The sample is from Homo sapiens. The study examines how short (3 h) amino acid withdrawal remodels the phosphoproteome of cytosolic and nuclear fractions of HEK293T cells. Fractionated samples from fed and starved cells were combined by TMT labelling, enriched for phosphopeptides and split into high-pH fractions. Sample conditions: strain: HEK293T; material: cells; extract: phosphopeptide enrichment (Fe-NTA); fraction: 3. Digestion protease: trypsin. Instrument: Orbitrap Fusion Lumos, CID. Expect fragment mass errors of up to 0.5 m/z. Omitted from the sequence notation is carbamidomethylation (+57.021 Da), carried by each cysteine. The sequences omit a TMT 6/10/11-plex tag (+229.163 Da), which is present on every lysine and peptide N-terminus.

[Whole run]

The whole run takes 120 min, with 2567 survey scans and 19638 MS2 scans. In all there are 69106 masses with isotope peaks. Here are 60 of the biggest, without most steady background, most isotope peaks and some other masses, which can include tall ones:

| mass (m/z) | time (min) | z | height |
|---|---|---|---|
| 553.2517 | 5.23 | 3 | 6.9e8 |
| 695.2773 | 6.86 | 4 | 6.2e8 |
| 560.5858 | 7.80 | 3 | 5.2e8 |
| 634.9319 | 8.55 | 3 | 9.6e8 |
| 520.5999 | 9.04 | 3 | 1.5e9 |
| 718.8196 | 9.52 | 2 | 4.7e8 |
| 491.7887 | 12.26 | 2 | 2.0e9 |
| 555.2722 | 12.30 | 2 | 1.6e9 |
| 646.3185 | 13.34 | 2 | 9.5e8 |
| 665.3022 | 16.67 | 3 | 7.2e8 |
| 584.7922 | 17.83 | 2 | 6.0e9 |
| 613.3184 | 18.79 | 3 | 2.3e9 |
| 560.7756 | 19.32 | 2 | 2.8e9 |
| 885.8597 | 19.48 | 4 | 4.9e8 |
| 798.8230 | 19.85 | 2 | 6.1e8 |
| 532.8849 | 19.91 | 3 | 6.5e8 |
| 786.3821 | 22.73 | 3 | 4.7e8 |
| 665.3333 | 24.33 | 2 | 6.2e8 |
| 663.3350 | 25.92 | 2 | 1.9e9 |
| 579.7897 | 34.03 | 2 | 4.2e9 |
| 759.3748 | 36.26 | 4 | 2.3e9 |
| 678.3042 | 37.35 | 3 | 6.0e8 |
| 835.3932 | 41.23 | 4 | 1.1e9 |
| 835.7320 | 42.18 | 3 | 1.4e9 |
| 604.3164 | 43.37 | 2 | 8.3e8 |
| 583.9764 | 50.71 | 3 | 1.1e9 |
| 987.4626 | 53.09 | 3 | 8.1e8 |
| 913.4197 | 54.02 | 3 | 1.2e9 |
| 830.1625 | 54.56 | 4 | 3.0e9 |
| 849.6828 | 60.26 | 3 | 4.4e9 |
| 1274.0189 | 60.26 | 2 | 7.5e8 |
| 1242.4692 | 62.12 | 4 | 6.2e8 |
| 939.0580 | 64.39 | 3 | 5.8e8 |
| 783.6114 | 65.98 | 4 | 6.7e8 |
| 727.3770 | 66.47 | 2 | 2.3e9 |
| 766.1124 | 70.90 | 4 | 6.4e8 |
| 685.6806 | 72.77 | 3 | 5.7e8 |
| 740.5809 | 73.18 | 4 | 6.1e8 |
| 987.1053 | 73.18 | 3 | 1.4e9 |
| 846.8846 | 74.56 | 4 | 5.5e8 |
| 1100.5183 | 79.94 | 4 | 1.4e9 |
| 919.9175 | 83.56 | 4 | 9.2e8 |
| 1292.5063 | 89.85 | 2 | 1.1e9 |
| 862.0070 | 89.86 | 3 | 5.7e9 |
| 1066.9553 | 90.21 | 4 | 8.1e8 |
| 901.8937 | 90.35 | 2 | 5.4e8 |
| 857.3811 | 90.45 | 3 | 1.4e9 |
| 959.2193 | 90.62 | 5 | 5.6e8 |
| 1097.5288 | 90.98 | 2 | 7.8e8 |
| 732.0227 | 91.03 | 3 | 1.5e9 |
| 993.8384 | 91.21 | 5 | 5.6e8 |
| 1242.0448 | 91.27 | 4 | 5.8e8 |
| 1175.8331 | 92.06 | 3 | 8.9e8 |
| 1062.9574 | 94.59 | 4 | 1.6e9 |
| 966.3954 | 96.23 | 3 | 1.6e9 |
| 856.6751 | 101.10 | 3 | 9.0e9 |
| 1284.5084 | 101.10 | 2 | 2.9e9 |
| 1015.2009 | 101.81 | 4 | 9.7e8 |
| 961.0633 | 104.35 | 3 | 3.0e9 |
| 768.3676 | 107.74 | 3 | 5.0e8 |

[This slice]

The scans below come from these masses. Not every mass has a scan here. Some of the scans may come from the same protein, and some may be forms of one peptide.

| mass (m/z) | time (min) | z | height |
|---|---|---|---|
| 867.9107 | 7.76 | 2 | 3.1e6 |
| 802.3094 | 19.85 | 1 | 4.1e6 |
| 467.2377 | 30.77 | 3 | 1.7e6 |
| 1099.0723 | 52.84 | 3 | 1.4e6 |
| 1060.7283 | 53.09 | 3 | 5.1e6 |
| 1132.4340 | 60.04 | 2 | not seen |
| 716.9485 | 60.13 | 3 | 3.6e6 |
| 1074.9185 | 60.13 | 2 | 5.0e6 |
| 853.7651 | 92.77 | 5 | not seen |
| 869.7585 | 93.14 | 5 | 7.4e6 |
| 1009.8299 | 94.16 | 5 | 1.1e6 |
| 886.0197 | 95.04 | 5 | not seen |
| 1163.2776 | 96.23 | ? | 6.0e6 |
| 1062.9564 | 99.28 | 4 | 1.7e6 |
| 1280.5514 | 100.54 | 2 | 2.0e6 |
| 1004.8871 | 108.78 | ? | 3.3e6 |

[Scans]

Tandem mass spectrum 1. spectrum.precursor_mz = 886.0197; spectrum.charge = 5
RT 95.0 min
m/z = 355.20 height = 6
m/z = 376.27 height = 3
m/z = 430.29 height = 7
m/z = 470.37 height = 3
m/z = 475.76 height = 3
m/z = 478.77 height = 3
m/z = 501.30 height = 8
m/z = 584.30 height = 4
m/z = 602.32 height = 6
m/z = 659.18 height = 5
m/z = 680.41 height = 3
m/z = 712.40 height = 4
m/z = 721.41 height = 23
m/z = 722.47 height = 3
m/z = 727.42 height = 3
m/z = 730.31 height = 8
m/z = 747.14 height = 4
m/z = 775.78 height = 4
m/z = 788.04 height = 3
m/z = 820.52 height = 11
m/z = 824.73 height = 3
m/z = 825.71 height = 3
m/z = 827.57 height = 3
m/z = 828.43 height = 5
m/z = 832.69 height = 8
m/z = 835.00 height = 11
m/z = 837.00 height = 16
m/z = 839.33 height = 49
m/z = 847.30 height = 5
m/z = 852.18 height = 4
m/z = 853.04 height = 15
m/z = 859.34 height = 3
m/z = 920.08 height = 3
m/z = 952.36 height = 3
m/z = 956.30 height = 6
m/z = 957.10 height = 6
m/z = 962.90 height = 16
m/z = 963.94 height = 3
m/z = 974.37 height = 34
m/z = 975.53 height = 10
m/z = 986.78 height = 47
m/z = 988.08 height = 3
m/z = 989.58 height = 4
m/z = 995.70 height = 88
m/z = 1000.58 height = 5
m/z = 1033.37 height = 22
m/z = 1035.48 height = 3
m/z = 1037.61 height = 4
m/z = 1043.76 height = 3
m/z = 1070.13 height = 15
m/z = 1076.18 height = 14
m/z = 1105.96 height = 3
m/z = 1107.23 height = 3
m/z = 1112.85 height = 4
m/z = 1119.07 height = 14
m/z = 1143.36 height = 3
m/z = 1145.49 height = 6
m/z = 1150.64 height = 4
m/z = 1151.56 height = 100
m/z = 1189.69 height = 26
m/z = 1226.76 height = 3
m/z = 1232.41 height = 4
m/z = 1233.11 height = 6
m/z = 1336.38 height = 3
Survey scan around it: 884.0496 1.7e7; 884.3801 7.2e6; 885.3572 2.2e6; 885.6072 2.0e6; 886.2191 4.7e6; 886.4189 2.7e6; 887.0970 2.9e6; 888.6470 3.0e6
Ions assigned: 430.29 (b2), 501.30 (b3), 584.30 (b4-18), 602.32 (b4), 721.41 (b11^2), 730.31 (b5), 820.52 (y14^2), 839.33 (y22^3), 859.34 (b6), 974.37 (b7), 975.53 (b7 isotope), 995.70 (y26^3), 1033.37 (y27^3 or y17^2), 1076.18 (y28^3 or y18^2), 1119.07 (y29^3 or b28^3), 1150.64 (y10-18), 1151.56 (y30^3 or y10-17), 1189.69 (y31^3)
Ranking: {"EAATQEDPEQLPELEAHGVSES(ph)EGEERPVAEEEILLR at M+1": "tentative", "EAATQEDPEQLPELEAHGVS(ph)ESEGEERPVAEEEILLR at M+1": "tentative"}
Too few site-determining ions to place the modification firmly.
From: U3 small nucleolar RNA-associated protein 14 homolog A (UTP14A, Q9BVJ6)

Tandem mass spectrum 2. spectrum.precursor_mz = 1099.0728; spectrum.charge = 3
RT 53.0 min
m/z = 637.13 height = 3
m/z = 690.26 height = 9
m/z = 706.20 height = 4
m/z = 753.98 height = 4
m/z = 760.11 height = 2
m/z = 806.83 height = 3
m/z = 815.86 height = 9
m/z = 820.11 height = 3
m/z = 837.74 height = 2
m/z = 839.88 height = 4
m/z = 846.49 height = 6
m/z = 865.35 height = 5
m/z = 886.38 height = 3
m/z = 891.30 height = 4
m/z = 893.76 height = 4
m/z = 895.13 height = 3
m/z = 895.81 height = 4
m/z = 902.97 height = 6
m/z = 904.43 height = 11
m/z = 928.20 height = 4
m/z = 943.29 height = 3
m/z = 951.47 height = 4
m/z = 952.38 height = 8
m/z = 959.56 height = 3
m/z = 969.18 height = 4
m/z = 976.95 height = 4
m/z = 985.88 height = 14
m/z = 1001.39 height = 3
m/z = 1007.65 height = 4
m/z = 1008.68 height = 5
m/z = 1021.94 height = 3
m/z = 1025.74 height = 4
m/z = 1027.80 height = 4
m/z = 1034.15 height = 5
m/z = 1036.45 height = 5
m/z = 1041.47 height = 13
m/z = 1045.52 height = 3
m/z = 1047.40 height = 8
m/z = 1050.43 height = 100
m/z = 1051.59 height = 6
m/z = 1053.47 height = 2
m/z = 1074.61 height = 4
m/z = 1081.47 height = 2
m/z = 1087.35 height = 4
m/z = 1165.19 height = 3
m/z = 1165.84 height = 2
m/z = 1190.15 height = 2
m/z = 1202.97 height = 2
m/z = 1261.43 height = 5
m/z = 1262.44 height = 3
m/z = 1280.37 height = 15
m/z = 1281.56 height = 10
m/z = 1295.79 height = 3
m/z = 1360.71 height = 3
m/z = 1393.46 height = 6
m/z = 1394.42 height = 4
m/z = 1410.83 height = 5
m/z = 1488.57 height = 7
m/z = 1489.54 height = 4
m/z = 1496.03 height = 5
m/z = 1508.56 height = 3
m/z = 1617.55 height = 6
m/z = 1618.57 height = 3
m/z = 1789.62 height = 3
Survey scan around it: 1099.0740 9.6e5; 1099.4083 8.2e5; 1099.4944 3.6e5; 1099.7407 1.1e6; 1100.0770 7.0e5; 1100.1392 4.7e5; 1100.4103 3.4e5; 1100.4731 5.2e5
Ions assigned: 837.74 (b14^2), 839.88 (y15^2), 846.49 (b15-98^2), 891.30 (b7), 902.97 (b16-98^2), 904.43 (y16^2), 959.56 (b17-98^2), 1050.43 (y9), 1051.59 (y9 isotope), 1202.97 (y21^2), 1261.43 (b11-98), 1280.37 (y11), 1281.56 (y11 isotope), 1393.46 (y12), 1617.55 (b13), 1618.57 (b13 isotope), 1789.62 (b15)
Ranking: {"MESEGGADDS(ph)AEEGDLLDDDDNEDRGDD": "leaning", "MES(ph)EGGADDSAEEGDLLDDDDNEDRGDD": "doubtful"}
Too few site-determining ions to place the modification firmly.
From: Heterogeneous nuclear ribonucleoproteins C1/C2 (HNRNPC, P07910)

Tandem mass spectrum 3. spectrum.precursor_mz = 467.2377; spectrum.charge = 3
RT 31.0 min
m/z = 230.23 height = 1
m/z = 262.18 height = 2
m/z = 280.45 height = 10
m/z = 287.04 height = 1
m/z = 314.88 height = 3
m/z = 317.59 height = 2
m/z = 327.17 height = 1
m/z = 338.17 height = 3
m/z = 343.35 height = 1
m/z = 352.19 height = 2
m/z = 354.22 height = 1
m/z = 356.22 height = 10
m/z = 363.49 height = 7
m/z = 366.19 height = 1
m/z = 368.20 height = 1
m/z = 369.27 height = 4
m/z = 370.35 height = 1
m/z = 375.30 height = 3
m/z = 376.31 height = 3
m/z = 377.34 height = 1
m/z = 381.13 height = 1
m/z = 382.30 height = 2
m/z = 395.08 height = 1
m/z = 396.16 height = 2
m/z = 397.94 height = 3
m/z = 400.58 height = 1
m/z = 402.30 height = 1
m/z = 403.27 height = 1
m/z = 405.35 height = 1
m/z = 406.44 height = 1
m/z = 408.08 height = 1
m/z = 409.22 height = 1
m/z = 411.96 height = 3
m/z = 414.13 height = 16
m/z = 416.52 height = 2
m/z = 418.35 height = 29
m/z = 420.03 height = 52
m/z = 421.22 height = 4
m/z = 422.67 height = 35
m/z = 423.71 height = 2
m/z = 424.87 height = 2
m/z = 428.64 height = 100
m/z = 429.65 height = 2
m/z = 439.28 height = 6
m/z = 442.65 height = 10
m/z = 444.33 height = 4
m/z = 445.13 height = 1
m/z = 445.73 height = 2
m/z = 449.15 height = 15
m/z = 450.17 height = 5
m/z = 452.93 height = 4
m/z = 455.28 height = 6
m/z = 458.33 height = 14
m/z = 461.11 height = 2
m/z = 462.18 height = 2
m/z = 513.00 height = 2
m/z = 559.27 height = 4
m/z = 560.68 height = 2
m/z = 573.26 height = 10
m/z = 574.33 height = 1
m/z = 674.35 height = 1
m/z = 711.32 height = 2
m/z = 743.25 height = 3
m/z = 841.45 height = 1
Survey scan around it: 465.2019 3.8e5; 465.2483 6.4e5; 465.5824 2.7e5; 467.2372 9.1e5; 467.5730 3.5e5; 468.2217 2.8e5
Ions assigned: 280.45 (y5^2), 314.88 (y6-98^2), 375.30 (y3), 414.13 (y7^2), 462.18 (y4), 559.27 (y5), 573.26 (b3), 574.33 (b3 isotope)
Ranking: {"TIETS(ph)PSLSR": "fairly confident"}
From: Fanconi anemia group I protein (FANCI, Q9NVI1)

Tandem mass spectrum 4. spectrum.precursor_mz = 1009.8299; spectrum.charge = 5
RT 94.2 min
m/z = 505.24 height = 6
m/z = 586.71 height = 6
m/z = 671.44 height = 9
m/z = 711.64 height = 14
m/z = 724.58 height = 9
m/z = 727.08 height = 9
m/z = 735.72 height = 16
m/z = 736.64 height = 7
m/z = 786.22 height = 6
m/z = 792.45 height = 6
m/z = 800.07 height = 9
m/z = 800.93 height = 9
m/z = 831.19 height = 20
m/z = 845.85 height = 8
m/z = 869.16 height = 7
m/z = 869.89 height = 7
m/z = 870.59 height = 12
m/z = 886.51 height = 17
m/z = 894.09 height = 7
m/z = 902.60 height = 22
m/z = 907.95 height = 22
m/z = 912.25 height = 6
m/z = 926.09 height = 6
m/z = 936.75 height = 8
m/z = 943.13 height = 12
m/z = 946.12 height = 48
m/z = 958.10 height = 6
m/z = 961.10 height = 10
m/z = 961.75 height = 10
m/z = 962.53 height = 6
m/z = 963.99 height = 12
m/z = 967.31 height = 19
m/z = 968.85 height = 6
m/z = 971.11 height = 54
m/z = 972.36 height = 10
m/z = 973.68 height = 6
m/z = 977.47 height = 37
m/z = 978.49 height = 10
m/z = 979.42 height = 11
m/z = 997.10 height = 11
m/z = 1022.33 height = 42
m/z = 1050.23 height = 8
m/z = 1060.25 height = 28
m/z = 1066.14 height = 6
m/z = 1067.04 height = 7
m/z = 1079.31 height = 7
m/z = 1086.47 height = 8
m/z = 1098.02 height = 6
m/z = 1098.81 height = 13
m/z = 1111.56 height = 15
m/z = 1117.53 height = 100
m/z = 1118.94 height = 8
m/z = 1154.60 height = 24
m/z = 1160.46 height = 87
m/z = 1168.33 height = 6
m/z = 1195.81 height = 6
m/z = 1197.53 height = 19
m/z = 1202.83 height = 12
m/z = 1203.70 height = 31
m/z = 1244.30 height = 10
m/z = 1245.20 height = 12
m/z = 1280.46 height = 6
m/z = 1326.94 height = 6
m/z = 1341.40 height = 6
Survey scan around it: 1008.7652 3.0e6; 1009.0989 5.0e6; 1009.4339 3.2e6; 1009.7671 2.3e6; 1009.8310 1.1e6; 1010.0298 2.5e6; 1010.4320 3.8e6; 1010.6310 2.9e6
Ions assigned: 505.24 (y2), 724.58 (y8^2), 786.22 (b4), 902.60 (y11^2), 946.12 (y20^3), 971.11 (b7), 1086.47 (b8), 1098.02 (y24^3), 1341.40 (b11-98)
Ranking: {"MES(ph)EGGADDS(ph)AEEGDLLDDDDNEDRGDDQLELIKDDEK": "fairly confident"}
From: Heterogeneous nuclear ribonucleoproteins C1/C2 (HNRNPC, P07910)

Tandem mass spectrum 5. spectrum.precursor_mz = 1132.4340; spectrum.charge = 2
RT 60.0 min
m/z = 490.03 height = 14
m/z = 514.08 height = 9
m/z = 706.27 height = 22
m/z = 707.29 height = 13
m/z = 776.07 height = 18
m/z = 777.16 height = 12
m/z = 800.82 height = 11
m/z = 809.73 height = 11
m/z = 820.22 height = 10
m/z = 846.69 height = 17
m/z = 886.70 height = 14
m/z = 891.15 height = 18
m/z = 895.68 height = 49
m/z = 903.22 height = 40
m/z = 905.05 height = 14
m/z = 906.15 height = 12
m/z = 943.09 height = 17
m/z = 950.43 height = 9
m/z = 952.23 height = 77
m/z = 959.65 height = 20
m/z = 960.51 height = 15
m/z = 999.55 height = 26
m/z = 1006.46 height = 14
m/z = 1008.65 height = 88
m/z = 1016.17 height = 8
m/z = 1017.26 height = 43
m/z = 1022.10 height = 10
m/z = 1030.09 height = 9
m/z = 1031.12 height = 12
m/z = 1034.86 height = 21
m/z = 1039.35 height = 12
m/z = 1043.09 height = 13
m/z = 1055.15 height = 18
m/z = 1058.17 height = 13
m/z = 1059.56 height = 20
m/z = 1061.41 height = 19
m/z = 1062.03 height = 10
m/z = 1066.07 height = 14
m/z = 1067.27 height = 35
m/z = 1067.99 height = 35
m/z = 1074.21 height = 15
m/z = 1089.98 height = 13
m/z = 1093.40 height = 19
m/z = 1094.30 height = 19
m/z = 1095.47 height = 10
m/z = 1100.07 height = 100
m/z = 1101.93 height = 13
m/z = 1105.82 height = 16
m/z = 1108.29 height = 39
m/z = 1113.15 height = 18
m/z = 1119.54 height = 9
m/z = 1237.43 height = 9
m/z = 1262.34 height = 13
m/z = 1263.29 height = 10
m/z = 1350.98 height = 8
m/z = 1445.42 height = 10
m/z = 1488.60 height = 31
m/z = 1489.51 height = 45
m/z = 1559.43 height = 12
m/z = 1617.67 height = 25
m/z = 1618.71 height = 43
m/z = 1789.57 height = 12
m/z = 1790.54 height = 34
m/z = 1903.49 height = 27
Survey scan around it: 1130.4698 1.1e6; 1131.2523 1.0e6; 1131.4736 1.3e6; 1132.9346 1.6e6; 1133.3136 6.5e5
Ions assigned: 490.03 (b2), 706.27 (b4), 707.29 (b4 isotope), 776.07 (y7), 820.22 (b6), 891.15 (b7), 1006.46 (b8), 1488.60 (b12), 1617.67 (b13), 1789.57 (b15), 1903.49 (y18)
Ranking: {"MESEGGADDS(ph)AEEGDLLDD": "fairly confident"}
From: Heterogeneous nuclear ribonucleoproteins C1/C2 (HNRNPC, P07910)

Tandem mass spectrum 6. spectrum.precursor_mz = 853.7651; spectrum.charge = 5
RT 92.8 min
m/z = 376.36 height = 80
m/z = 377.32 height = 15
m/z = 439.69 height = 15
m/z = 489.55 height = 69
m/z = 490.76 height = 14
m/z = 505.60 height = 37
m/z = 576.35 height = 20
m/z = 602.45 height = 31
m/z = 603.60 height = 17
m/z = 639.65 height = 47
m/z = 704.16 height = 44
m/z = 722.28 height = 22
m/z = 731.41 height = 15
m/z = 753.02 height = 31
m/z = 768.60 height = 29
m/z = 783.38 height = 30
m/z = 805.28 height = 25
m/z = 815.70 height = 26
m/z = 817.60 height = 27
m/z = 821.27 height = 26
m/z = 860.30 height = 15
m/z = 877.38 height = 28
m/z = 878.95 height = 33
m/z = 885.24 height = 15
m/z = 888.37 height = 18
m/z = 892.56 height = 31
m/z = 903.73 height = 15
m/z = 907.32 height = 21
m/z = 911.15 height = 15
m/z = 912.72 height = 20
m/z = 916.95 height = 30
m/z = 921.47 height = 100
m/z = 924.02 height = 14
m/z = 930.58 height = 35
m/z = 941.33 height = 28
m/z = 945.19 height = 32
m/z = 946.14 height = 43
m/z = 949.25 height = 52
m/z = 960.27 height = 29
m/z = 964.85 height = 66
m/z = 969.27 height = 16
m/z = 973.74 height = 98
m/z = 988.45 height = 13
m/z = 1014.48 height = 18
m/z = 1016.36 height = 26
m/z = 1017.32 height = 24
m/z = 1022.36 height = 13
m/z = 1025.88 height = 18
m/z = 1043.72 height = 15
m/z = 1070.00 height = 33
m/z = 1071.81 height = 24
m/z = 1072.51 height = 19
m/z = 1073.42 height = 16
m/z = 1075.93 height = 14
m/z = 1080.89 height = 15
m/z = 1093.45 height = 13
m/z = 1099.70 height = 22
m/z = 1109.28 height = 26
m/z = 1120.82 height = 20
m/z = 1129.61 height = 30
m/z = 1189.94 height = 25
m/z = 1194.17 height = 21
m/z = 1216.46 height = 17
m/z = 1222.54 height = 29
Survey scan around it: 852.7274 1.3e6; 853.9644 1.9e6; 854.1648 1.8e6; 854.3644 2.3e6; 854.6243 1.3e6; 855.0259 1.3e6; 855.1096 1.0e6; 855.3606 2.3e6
Ions assigned: 376.36 (y1), 489.55 (y2), 602.45 (y3), 722.28 (b4), 731.41 (y4), 783.38 (y18^3), 907.32 (b7), 921.47 (y22^3), 945.19 (y14^2), 1022.36 (b8), 1043.72 (y25^3)
Ranking: {"M(ox)ESEGGADDS(ph)AEEGDLLDDDDNEDRGDDQLELIK": "leaning", "M(ox)ES(ph)EGGADDSAEEGDLLDDDDNEDRGDDQLELIK": "doubtful"}
Too few site-determining ions to place the modification firmly.
From: Heterogeneous nuclear ribonucleoproteins C1/C2 (HNRNPC, P07910)

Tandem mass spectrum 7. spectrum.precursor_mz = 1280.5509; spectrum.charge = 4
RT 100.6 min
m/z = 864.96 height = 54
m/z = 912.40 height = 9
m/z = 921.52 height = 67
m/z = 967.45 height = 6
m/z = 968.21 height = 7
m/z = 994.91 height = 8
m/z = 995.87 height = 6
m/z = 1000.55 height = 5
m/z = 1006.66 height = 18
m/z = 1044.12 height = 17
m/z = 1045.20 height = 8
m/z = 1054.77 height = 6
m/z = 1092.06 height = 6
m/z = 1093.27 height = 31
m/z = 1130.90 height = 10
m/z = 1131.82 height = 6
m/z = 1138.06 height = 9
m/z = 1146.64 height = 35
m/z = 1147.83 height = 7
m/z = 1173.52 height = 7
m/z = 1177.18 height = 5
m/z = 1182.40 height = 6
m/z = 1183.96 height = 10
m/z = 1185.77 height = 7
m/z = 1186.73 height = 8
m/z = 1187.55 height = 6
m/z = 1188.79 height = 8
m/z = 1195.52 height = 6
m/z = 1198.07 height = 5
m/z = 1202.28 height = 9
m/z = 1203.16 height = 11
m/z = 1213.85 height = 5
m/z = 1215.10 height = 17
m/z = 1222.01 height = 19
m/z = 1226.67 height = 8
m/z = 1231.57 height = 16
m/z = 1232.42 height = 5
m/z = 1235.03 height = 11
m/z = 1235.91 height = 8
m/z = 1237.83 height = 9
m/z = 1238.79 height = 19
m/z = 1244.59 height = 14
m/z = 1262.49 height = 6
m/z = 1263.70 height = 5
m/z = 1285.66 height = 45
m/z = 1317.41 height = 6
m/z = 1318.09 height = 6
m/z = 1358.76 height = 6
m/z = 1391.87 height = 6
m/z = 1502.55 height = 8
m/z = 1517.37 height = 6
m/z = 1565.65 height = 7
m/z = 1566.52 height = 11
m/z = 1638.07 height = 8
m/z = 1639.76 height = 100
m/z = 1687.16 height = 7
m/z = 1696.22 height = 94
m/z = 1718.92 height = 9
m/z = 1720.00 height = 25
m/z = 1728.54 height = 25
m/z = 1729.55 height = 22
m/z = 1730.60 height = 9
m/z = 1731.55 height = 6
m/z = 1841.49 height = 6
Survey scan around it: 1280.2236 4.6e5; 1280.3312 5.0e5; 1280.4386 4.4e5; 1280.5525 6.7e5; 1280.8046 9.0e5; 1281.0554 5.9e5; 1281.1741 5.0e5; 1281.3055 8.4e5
Ions assigned: 864.96 (y14^2), 921.52 (y15^2), 994.91 (y16^2), 1138.06 (b16^2), 1173.52 (b9), 1502.55 (y25-98^2), 1565.65 (b23^2), 1639.76 (b24^2), 1696.22 (b25^2), 1728.54 (y14), 1729.55 (y14 isotope), 1841.49 (y15)
Ranking: {"VPSISTETEEEEVKEEETETS(ph)DLFLPDDDDEDEDEYESR at M+1": "doubtful", "VPSISTETEEEEVKEEETET(ph)SDLFLPDDDDEDEDEYESR at M+1": "doubtful", "VPSISTETEEEEVKEEET(ph)ETSDLFLPDDDDEDEDEYESR at M+1": "doubtful"}
Too few site-determining ions to place the modification firmly.
From: RNA-binding protein 27 (RBM27, Q9P2N5), if the peptide is right

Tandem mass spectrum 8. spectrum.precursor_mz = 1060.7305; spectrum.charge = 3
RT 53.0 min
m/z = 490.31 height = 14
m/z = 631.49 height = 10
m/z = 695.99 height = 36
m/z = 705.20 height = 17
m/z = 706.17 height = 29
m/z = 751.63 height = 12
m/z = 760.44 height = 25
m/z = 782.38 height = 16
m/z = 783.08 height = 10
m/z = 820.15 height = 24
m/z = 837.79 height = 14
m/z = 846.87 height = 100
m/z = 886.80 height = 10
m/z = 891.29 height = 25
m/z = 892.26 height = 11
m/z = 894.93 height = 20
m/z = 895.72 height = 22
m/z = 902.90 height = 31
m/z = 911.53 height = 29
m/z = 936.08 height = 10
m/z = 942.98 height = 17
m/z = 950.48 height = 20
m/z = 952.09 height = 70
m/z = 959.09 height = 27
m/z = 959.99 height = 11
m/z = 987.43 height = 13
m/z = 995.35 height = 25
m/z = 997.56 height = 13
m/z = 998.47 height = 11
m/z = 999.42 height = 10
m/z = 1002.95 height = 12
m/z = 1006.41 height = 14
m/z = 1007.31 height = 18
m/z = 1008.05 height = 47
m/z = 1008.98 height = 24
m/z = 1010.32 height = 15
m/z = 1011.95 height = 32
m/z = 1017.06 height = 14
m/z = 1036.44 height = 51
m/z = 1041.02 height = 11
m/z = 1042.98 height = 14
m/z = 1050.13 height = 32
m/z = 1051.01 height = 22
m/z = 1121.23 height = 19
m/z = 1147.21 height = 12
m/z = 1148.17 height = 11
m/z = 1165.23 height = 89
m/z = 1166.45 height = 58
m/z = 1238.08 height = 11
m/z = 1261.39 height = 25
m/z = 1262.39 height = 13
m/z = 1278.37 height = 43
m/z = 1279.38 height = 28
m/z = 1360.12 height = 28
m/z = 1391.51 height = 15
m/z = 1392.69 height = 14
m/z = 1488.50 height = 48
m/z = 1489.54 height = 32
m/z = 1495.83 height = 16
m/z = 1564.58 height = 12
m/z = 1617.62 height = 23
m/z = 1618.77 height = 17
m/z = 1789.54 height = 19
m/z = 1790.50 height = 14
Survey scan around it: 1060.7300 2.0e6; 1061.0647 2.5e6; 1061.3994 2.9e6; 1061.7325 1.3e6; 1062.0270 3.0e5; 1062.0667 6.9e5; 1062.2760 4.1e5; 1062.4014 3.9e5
Relative to scan 5, the neutral mass is about 916.32 Da heavier. The peaks in common include that scan's b4, b7, b8, b12 and b15.
Ions assigned: 705.20 (y6), 706.17 (b4), 760.44 (b13-98^2), 782.38 (y14^2), 820.15 (y7), 837.79 (b14^2 or y15-18^2), 846.87 (y15^2), 891.29 (b7), 892.26 (b7 isotope), 895.72 (b15^2), 902.90 (b16-98^2), 911.53 (y16^2), 952.09 (b16^2), 1006.41 (b8), 1008.05 (b17^2), 1017.06 (b18-98^2), 1050.13 (y9), 1051.01 (y9 isotope), 1121.23 (b9), 1147.21 (y10-18), 1148.17 (y10-18 isotope), 1165.23 (y10), 1261.39 (b11-98), 1262.39 (b11-98 isotope), 1278.37 (y11), 1279.38 (y11 isotope), 1360.12 (b23^2), 1391.51 (y12), 1392.69 (y12 isotope), 1488.50 (b12), 1489.54 (b12 isotope), 1495.83 (b25^2), 1789.54 (b15), 1790.50 (b15 isotope)
Ranking: {"MESEGGADDS(ph)AEEGDLLDDDDNEDRGD": "confident"}
From: Heterogeneous nuclear ribonucleoproteins C1/C2 (HNRNPC, P07910)

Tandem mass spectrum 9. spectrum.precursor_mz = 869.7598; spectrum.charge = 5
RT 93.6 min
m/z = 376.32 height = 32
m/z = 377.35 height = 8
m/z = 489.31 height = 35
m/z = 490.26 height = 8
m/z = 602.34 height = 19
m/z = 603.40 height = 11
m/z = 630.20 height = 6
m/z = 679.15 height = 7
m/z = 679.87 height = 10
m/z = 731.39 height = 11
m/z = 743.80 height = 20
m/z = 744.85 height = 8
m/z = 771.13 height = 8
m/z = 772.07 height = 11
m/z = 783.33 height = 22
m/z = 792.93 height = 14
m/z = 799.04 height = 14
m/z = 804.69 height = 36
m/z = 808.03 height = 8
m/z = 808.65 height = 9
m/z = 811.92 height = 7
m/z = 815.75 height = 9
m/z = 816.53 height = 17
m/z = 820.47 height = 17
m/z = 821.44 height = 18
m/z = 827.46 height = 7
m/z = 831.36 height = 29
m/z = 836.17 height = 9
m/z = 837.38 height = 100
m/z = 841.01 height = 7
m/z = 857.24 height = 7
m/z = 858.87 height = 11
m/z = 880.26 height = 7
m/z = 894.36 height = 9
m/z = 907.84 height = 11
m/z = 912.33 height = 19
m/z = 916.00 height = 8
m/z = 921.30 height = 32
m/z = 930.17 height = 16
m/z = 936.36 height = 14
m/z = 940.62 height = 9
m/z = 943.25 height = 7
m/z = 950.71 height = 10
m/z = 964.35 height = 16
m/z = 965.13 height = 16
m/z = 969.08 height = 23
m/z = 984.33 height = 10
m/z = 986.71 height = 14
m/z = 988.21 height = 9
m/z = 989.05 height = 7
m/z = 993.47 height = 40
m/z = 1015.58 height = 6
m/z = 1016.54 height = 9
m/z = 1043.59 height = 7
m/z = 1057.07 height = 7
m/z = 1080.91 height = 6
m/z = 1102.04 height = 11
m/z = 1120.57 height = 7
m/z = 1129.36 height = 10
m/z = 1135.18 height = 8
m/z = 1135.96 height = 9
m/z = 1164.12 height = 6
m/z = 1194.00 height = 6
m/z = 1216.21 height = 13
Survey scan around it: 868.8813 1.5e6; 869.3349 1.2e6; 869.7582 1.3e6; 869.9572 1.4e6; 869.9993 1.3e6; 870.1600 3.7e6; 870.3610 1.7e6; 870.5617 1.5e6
Ions assigned: 376.32 (y1), 377.35 (y1 isotope), 489.31 (y2), 490.26 (y2 isotope), 602.34 (y3), 630.20 (y9^2), 731.39 (y4), 827.46 (y5-17), 921.30 (y22^3), 964.35 (y23^3), 1043.59 (y25^3)
Ranking: {"M(ox)ES(ph)EGGADDS(ph)AEEGDLLDDDDNEDRGDDQLELIK": "fairly confident"}
From: Heterogeneous nuclear ribonucleoproteins C1/C2 (HNRNPC, P07910)

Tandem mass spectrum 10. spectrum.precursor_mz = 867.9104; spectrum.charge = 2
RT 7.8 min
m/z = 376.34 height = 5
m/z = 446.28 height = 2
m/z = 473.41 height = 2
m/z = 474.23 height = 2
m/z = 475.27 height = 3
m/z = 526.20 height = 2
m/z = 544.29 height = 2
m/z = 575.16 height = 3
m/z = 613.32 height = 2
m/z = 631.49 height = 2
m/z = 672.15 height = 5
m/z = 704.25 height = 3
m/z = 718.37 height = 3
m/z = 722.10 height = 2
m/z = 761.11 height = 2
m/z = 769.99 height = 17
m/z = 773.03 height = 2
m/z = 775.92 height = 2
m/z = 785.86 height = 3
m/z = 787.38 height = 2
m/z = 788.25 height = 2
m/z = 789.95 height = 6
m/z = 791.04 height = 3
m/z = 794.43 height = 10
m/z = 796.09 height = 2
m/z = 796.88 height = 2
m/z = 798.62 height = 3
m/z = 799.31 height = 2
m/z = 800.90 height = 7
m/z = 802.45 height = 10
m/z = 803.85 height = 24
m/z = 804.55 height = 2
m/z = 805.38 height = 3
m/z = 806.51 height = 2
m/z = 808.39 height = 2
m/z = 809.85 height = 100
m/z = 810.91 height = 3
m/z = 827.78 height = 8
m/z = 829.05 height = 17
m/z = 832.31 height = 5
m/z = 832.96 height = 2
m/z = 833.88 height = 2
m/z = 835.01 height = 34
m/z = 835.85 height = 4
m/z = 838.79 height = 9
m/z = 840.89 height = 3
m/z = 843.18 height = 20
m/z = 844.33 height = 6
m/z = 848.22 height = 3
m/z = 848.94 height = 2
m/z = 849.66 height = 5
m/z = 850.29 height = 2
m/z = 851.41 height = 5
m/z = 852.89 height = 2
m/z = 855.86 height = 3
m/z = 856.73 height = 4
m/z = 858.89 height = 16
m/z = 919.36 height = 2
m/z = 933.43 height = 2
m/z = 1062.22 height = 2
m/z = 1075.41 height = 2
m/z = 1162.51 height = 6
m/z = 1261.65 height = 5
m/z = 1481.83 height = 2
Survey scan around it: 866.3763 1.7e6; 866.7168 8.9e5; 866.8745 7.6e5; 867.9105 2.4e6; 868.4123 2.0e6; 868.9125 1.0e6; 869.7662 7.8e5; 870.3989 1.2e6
Ions assigned: 376.34 (y1), 475.27 (y2), 544.29 (y3-98), 575.16 (b3), 631.49 (y4-98), 704.25 (b4), 718.37 (y5-98), 799.31 (y5-17), 805.38 (y6-98), 806.51 (y6-98 isotope), 832.31 (b5), 858.89 (prec-18^2), 919.36 (b6), 933.43 (y7-98), 1075.41 (b8-18), 1162.51 (b9-98), 1261.65 (b10-98)
Ranking: {"SEEEQSSSS(ph)VK": "tentative", "SEEEQSSS(ph)SVK": "doubtful", "SEEEQSS(ph)SSVK": "doubtful"}
Too few site-determining ions to place the modification firmly.
From: Heterogeneous nuclear ribonucleoproteins C1/C2 (HNRNPC, P07910)

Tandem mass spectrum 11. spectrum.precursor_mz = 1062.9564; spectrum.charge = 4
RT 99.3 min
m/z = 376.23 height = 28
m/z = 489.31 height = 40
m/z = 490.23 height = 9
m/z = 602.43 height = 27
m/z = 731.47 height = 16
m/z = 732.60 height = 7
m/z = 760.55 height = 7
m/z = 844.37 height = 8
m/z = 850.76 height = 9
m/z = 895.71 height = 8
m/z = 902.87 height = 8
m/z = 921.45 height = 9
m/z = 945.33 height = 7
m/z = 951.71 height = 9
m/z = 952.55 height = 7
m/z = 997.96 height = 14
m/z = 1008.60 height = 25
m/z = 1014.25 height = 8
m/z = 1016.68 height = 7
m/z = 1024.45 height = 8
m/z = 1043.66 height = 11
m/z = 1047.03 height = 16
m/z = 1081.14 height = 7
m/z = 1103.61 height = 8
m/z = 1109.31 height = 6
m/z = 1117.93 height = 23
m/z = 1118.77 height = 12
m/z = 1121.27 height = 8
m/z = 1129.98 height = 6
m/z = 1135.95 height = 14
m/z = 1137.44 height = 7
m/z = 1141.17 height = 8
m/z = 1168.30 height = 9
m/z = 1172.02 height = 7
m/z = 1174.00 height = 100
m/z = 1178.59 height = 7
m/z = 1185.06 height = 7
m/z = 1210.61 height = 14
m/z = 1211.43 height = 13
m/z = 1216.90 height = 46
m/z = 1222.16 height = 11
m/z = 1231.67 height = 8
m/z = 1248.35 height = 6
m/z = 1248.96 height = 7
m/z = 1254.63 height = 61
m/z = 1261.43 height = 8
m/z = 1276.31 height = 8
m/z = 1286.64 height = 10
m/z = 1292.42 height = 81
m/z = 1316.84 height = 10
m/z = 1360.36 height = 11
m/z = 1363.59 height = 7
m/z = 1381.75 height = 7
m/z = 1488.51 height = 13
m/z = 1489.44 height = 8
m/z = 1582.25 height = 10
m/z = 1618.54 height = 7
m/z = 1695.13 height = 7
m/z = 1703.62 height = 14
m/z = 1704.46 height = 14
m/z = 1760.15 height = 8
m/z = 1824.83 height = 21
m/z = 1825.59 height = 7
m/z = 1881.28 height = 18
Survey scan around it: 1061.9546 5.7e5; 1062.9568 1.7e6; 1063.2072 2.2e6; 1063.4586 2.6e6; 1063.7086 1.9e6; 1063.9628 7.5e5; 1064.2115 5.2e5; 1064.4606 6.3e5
Against scan 9, this peptide measures about 95.97 Da lighter. The peaks in common include that scan's y1, y2, y3, y4 and y22^3.
Ions assigned: 376.23 (y1), 489.31 (y2), 602.43 (y3), 731.47 (y4), 732.60 (y4 isotope), 902.87 (b16-98^2), 921.45 (y22^3), 1008.60 (b17^2), 1117.93 (y17^2), 1172.02 (b20-18^2), 1174.00 (y18^2), 1261.43 (b11-98), 1286.64 (b22-18^2), 1316.84 (y21^2), 1360.36 (b23^2), 1488.51 (b12), 1489.44 (b12 isotope), 1582.25 (y26^2), 1703.62 (b29^2 or y29^2), 1760.15 (b30^2)
Ranking: {"MES(ph)EGGADDSAEEGDLLDDDDNEDRGDDQLELIK": "tentative", "MESEGGADDS(ph)AEEGDLLDDDDNEDRGDDQLELIK": "doubtful"}
Too few site-determining ions to place the modification firmly.
From: Heterogeneous nuclear ribonucleoproteins C1/C2 (HNRNPC, P07910)

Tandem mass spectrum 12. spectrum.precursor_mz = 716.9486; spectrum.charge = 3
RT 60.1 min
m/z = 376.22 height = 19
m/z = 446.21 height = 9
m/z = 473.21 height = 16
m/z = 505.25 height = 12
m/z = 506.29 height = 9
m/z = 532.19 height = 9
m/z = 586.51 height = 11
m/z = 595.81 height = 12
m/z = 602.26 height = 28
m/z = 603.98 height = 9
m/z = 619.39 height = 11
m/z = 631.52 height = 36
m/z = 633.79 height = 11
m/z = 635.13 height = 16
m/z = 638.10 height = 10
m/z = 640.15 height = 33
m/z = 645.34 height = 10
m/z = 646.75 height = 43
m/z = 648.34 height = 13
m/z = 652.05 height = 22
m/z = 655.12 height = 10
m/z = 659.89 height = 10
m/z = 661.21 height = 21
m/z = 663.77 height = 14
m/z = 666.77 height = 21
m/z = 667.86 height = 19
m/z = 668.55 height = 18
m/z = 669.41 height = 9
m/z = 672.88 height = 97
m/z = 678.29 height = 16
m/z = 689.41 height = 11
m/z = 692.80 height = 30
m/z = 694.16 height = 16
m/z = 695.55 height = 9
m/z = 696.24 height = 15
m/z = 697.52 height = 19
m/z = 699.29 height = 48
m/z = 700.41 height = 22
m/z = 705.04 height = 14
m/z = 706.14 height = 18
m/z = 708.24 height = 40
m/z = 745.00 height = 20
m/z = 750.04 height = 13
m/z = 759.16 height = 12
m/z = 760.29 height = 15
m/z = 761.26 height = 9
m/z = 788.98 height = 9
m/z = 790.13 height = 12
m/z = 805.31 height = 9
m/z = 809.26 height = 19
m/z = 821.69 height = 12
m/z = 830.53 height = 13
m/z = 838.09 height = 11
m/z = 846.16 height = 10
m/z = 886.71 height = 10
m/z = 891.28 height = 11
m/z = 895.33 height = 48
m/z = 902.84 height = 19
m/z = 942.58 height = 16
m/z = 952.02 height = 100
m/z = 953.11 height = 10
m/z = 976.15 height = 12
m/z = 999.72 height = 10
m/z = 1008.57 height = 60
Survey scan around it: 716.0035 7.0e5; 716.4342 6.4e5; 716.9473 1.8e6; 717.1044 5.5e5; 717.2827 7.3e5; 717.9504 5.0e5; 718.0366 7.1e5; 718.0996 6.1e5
Compared with scan 8, this peptide measures about 1031.35 Da lighter. The peaks in common include scan 8's b7, b15^2 and b16^2.
Ions assigned: 532.19 (y5), 595.81 (b10-98^2), 631.52 (b11-98^2), 661.21 (y6), 745.00 (b12^2), 760.29 (b13-98^2), 788.98 (b14-98^2), 809.26 (b13^2), 838.09 (b14^2), 891.28 (b7), 895.33 (b15^2), 902.84 (b16-98^2), 952.02 (b16^2), 1008.57 (b17^2)
Ranking: {"MESEGGADDS(ph)AEEGDLLD": "fairly confident"}
From: Heterogeneous nuclear ribonucleoproteins C1/C2 (HNRNPC, P07910)

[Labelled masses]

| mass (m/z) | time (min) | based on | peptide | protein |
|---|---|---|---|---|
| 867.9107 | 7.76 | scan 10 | SEEEQSSSS(ph)VK (site uncertain) | HNRNPC |
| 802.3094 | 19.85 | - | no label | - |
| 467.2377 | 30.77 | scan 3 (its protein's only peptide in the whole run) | TIETS(ph)PSLSR | FANCI (rests on one peptide) |
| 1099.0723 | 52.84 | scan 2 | MESEGGADDS(ph)AEEGDLLDDDDNEDRGDD (site uncertain) | HNRNPC |
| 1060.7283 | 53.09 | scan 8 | MESEGGADDS(ph)AEEGDLLDDDDNEDRGD | HNRNPC |
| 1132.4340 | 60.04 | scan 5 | MESEGGADDS(ph)AEEGDLLDD | HNRNPC |
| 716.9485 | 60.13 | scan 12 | MESEGGADDS(ph)AEEGDLLD | HNRNPC |
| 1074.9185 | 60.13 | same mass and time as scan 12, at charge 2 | MESEGGADDS(ph)AEEGDLLD | HNRNPC |
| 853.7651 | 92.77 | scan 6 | M(ox)ESEGGADDS(ph)AEEGDLLDDDDNEDRGDDQLELIK (site uncertain) | HNRNPC |
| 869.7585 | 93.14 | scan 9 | M(ox)ES(ph)EGGADDS(ph)AEEGDLLDDDDNEDRGDDQLELIK | HNRNPC |
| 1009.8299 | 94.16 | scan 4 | MES(ph)EGGADDS(ph)AEEGDLLDDDDNEDRGDDQLELIKDDEK | HNRNPC |
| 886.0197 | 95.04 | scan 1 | EAATQEDPEQLPELEAHGVSES(ph)EGEERPVAEEEILLR at M+1 (site uncertain) | UTP14A |
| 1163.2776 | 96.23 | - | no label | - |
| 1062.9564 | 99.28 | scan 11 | MES(ph)EGGADDSAEEGDLLDDDDNEDRGDDQLELIK (site uncertain) | HNRNPC |
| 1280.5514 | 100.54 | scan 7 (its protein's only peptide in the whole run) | VPSISTETEEEEVKEEETETS(ph)DLFLPDDDDEDEDEYESR at M+1 (only a guess) | RBM27, if the peptide is right (rests on one peptide) |
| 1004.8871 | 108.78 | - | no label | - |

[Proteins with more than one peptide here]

- Scans 2, 4, 5, 6, 8, 9, 10, 11 and 12: 7 peptides of Heterogeneous nuclear ribonucleoproteins C1/C2 (HNRNPC, P07910). These scans cover residues 233-243 and 251-288 of its 306 residues.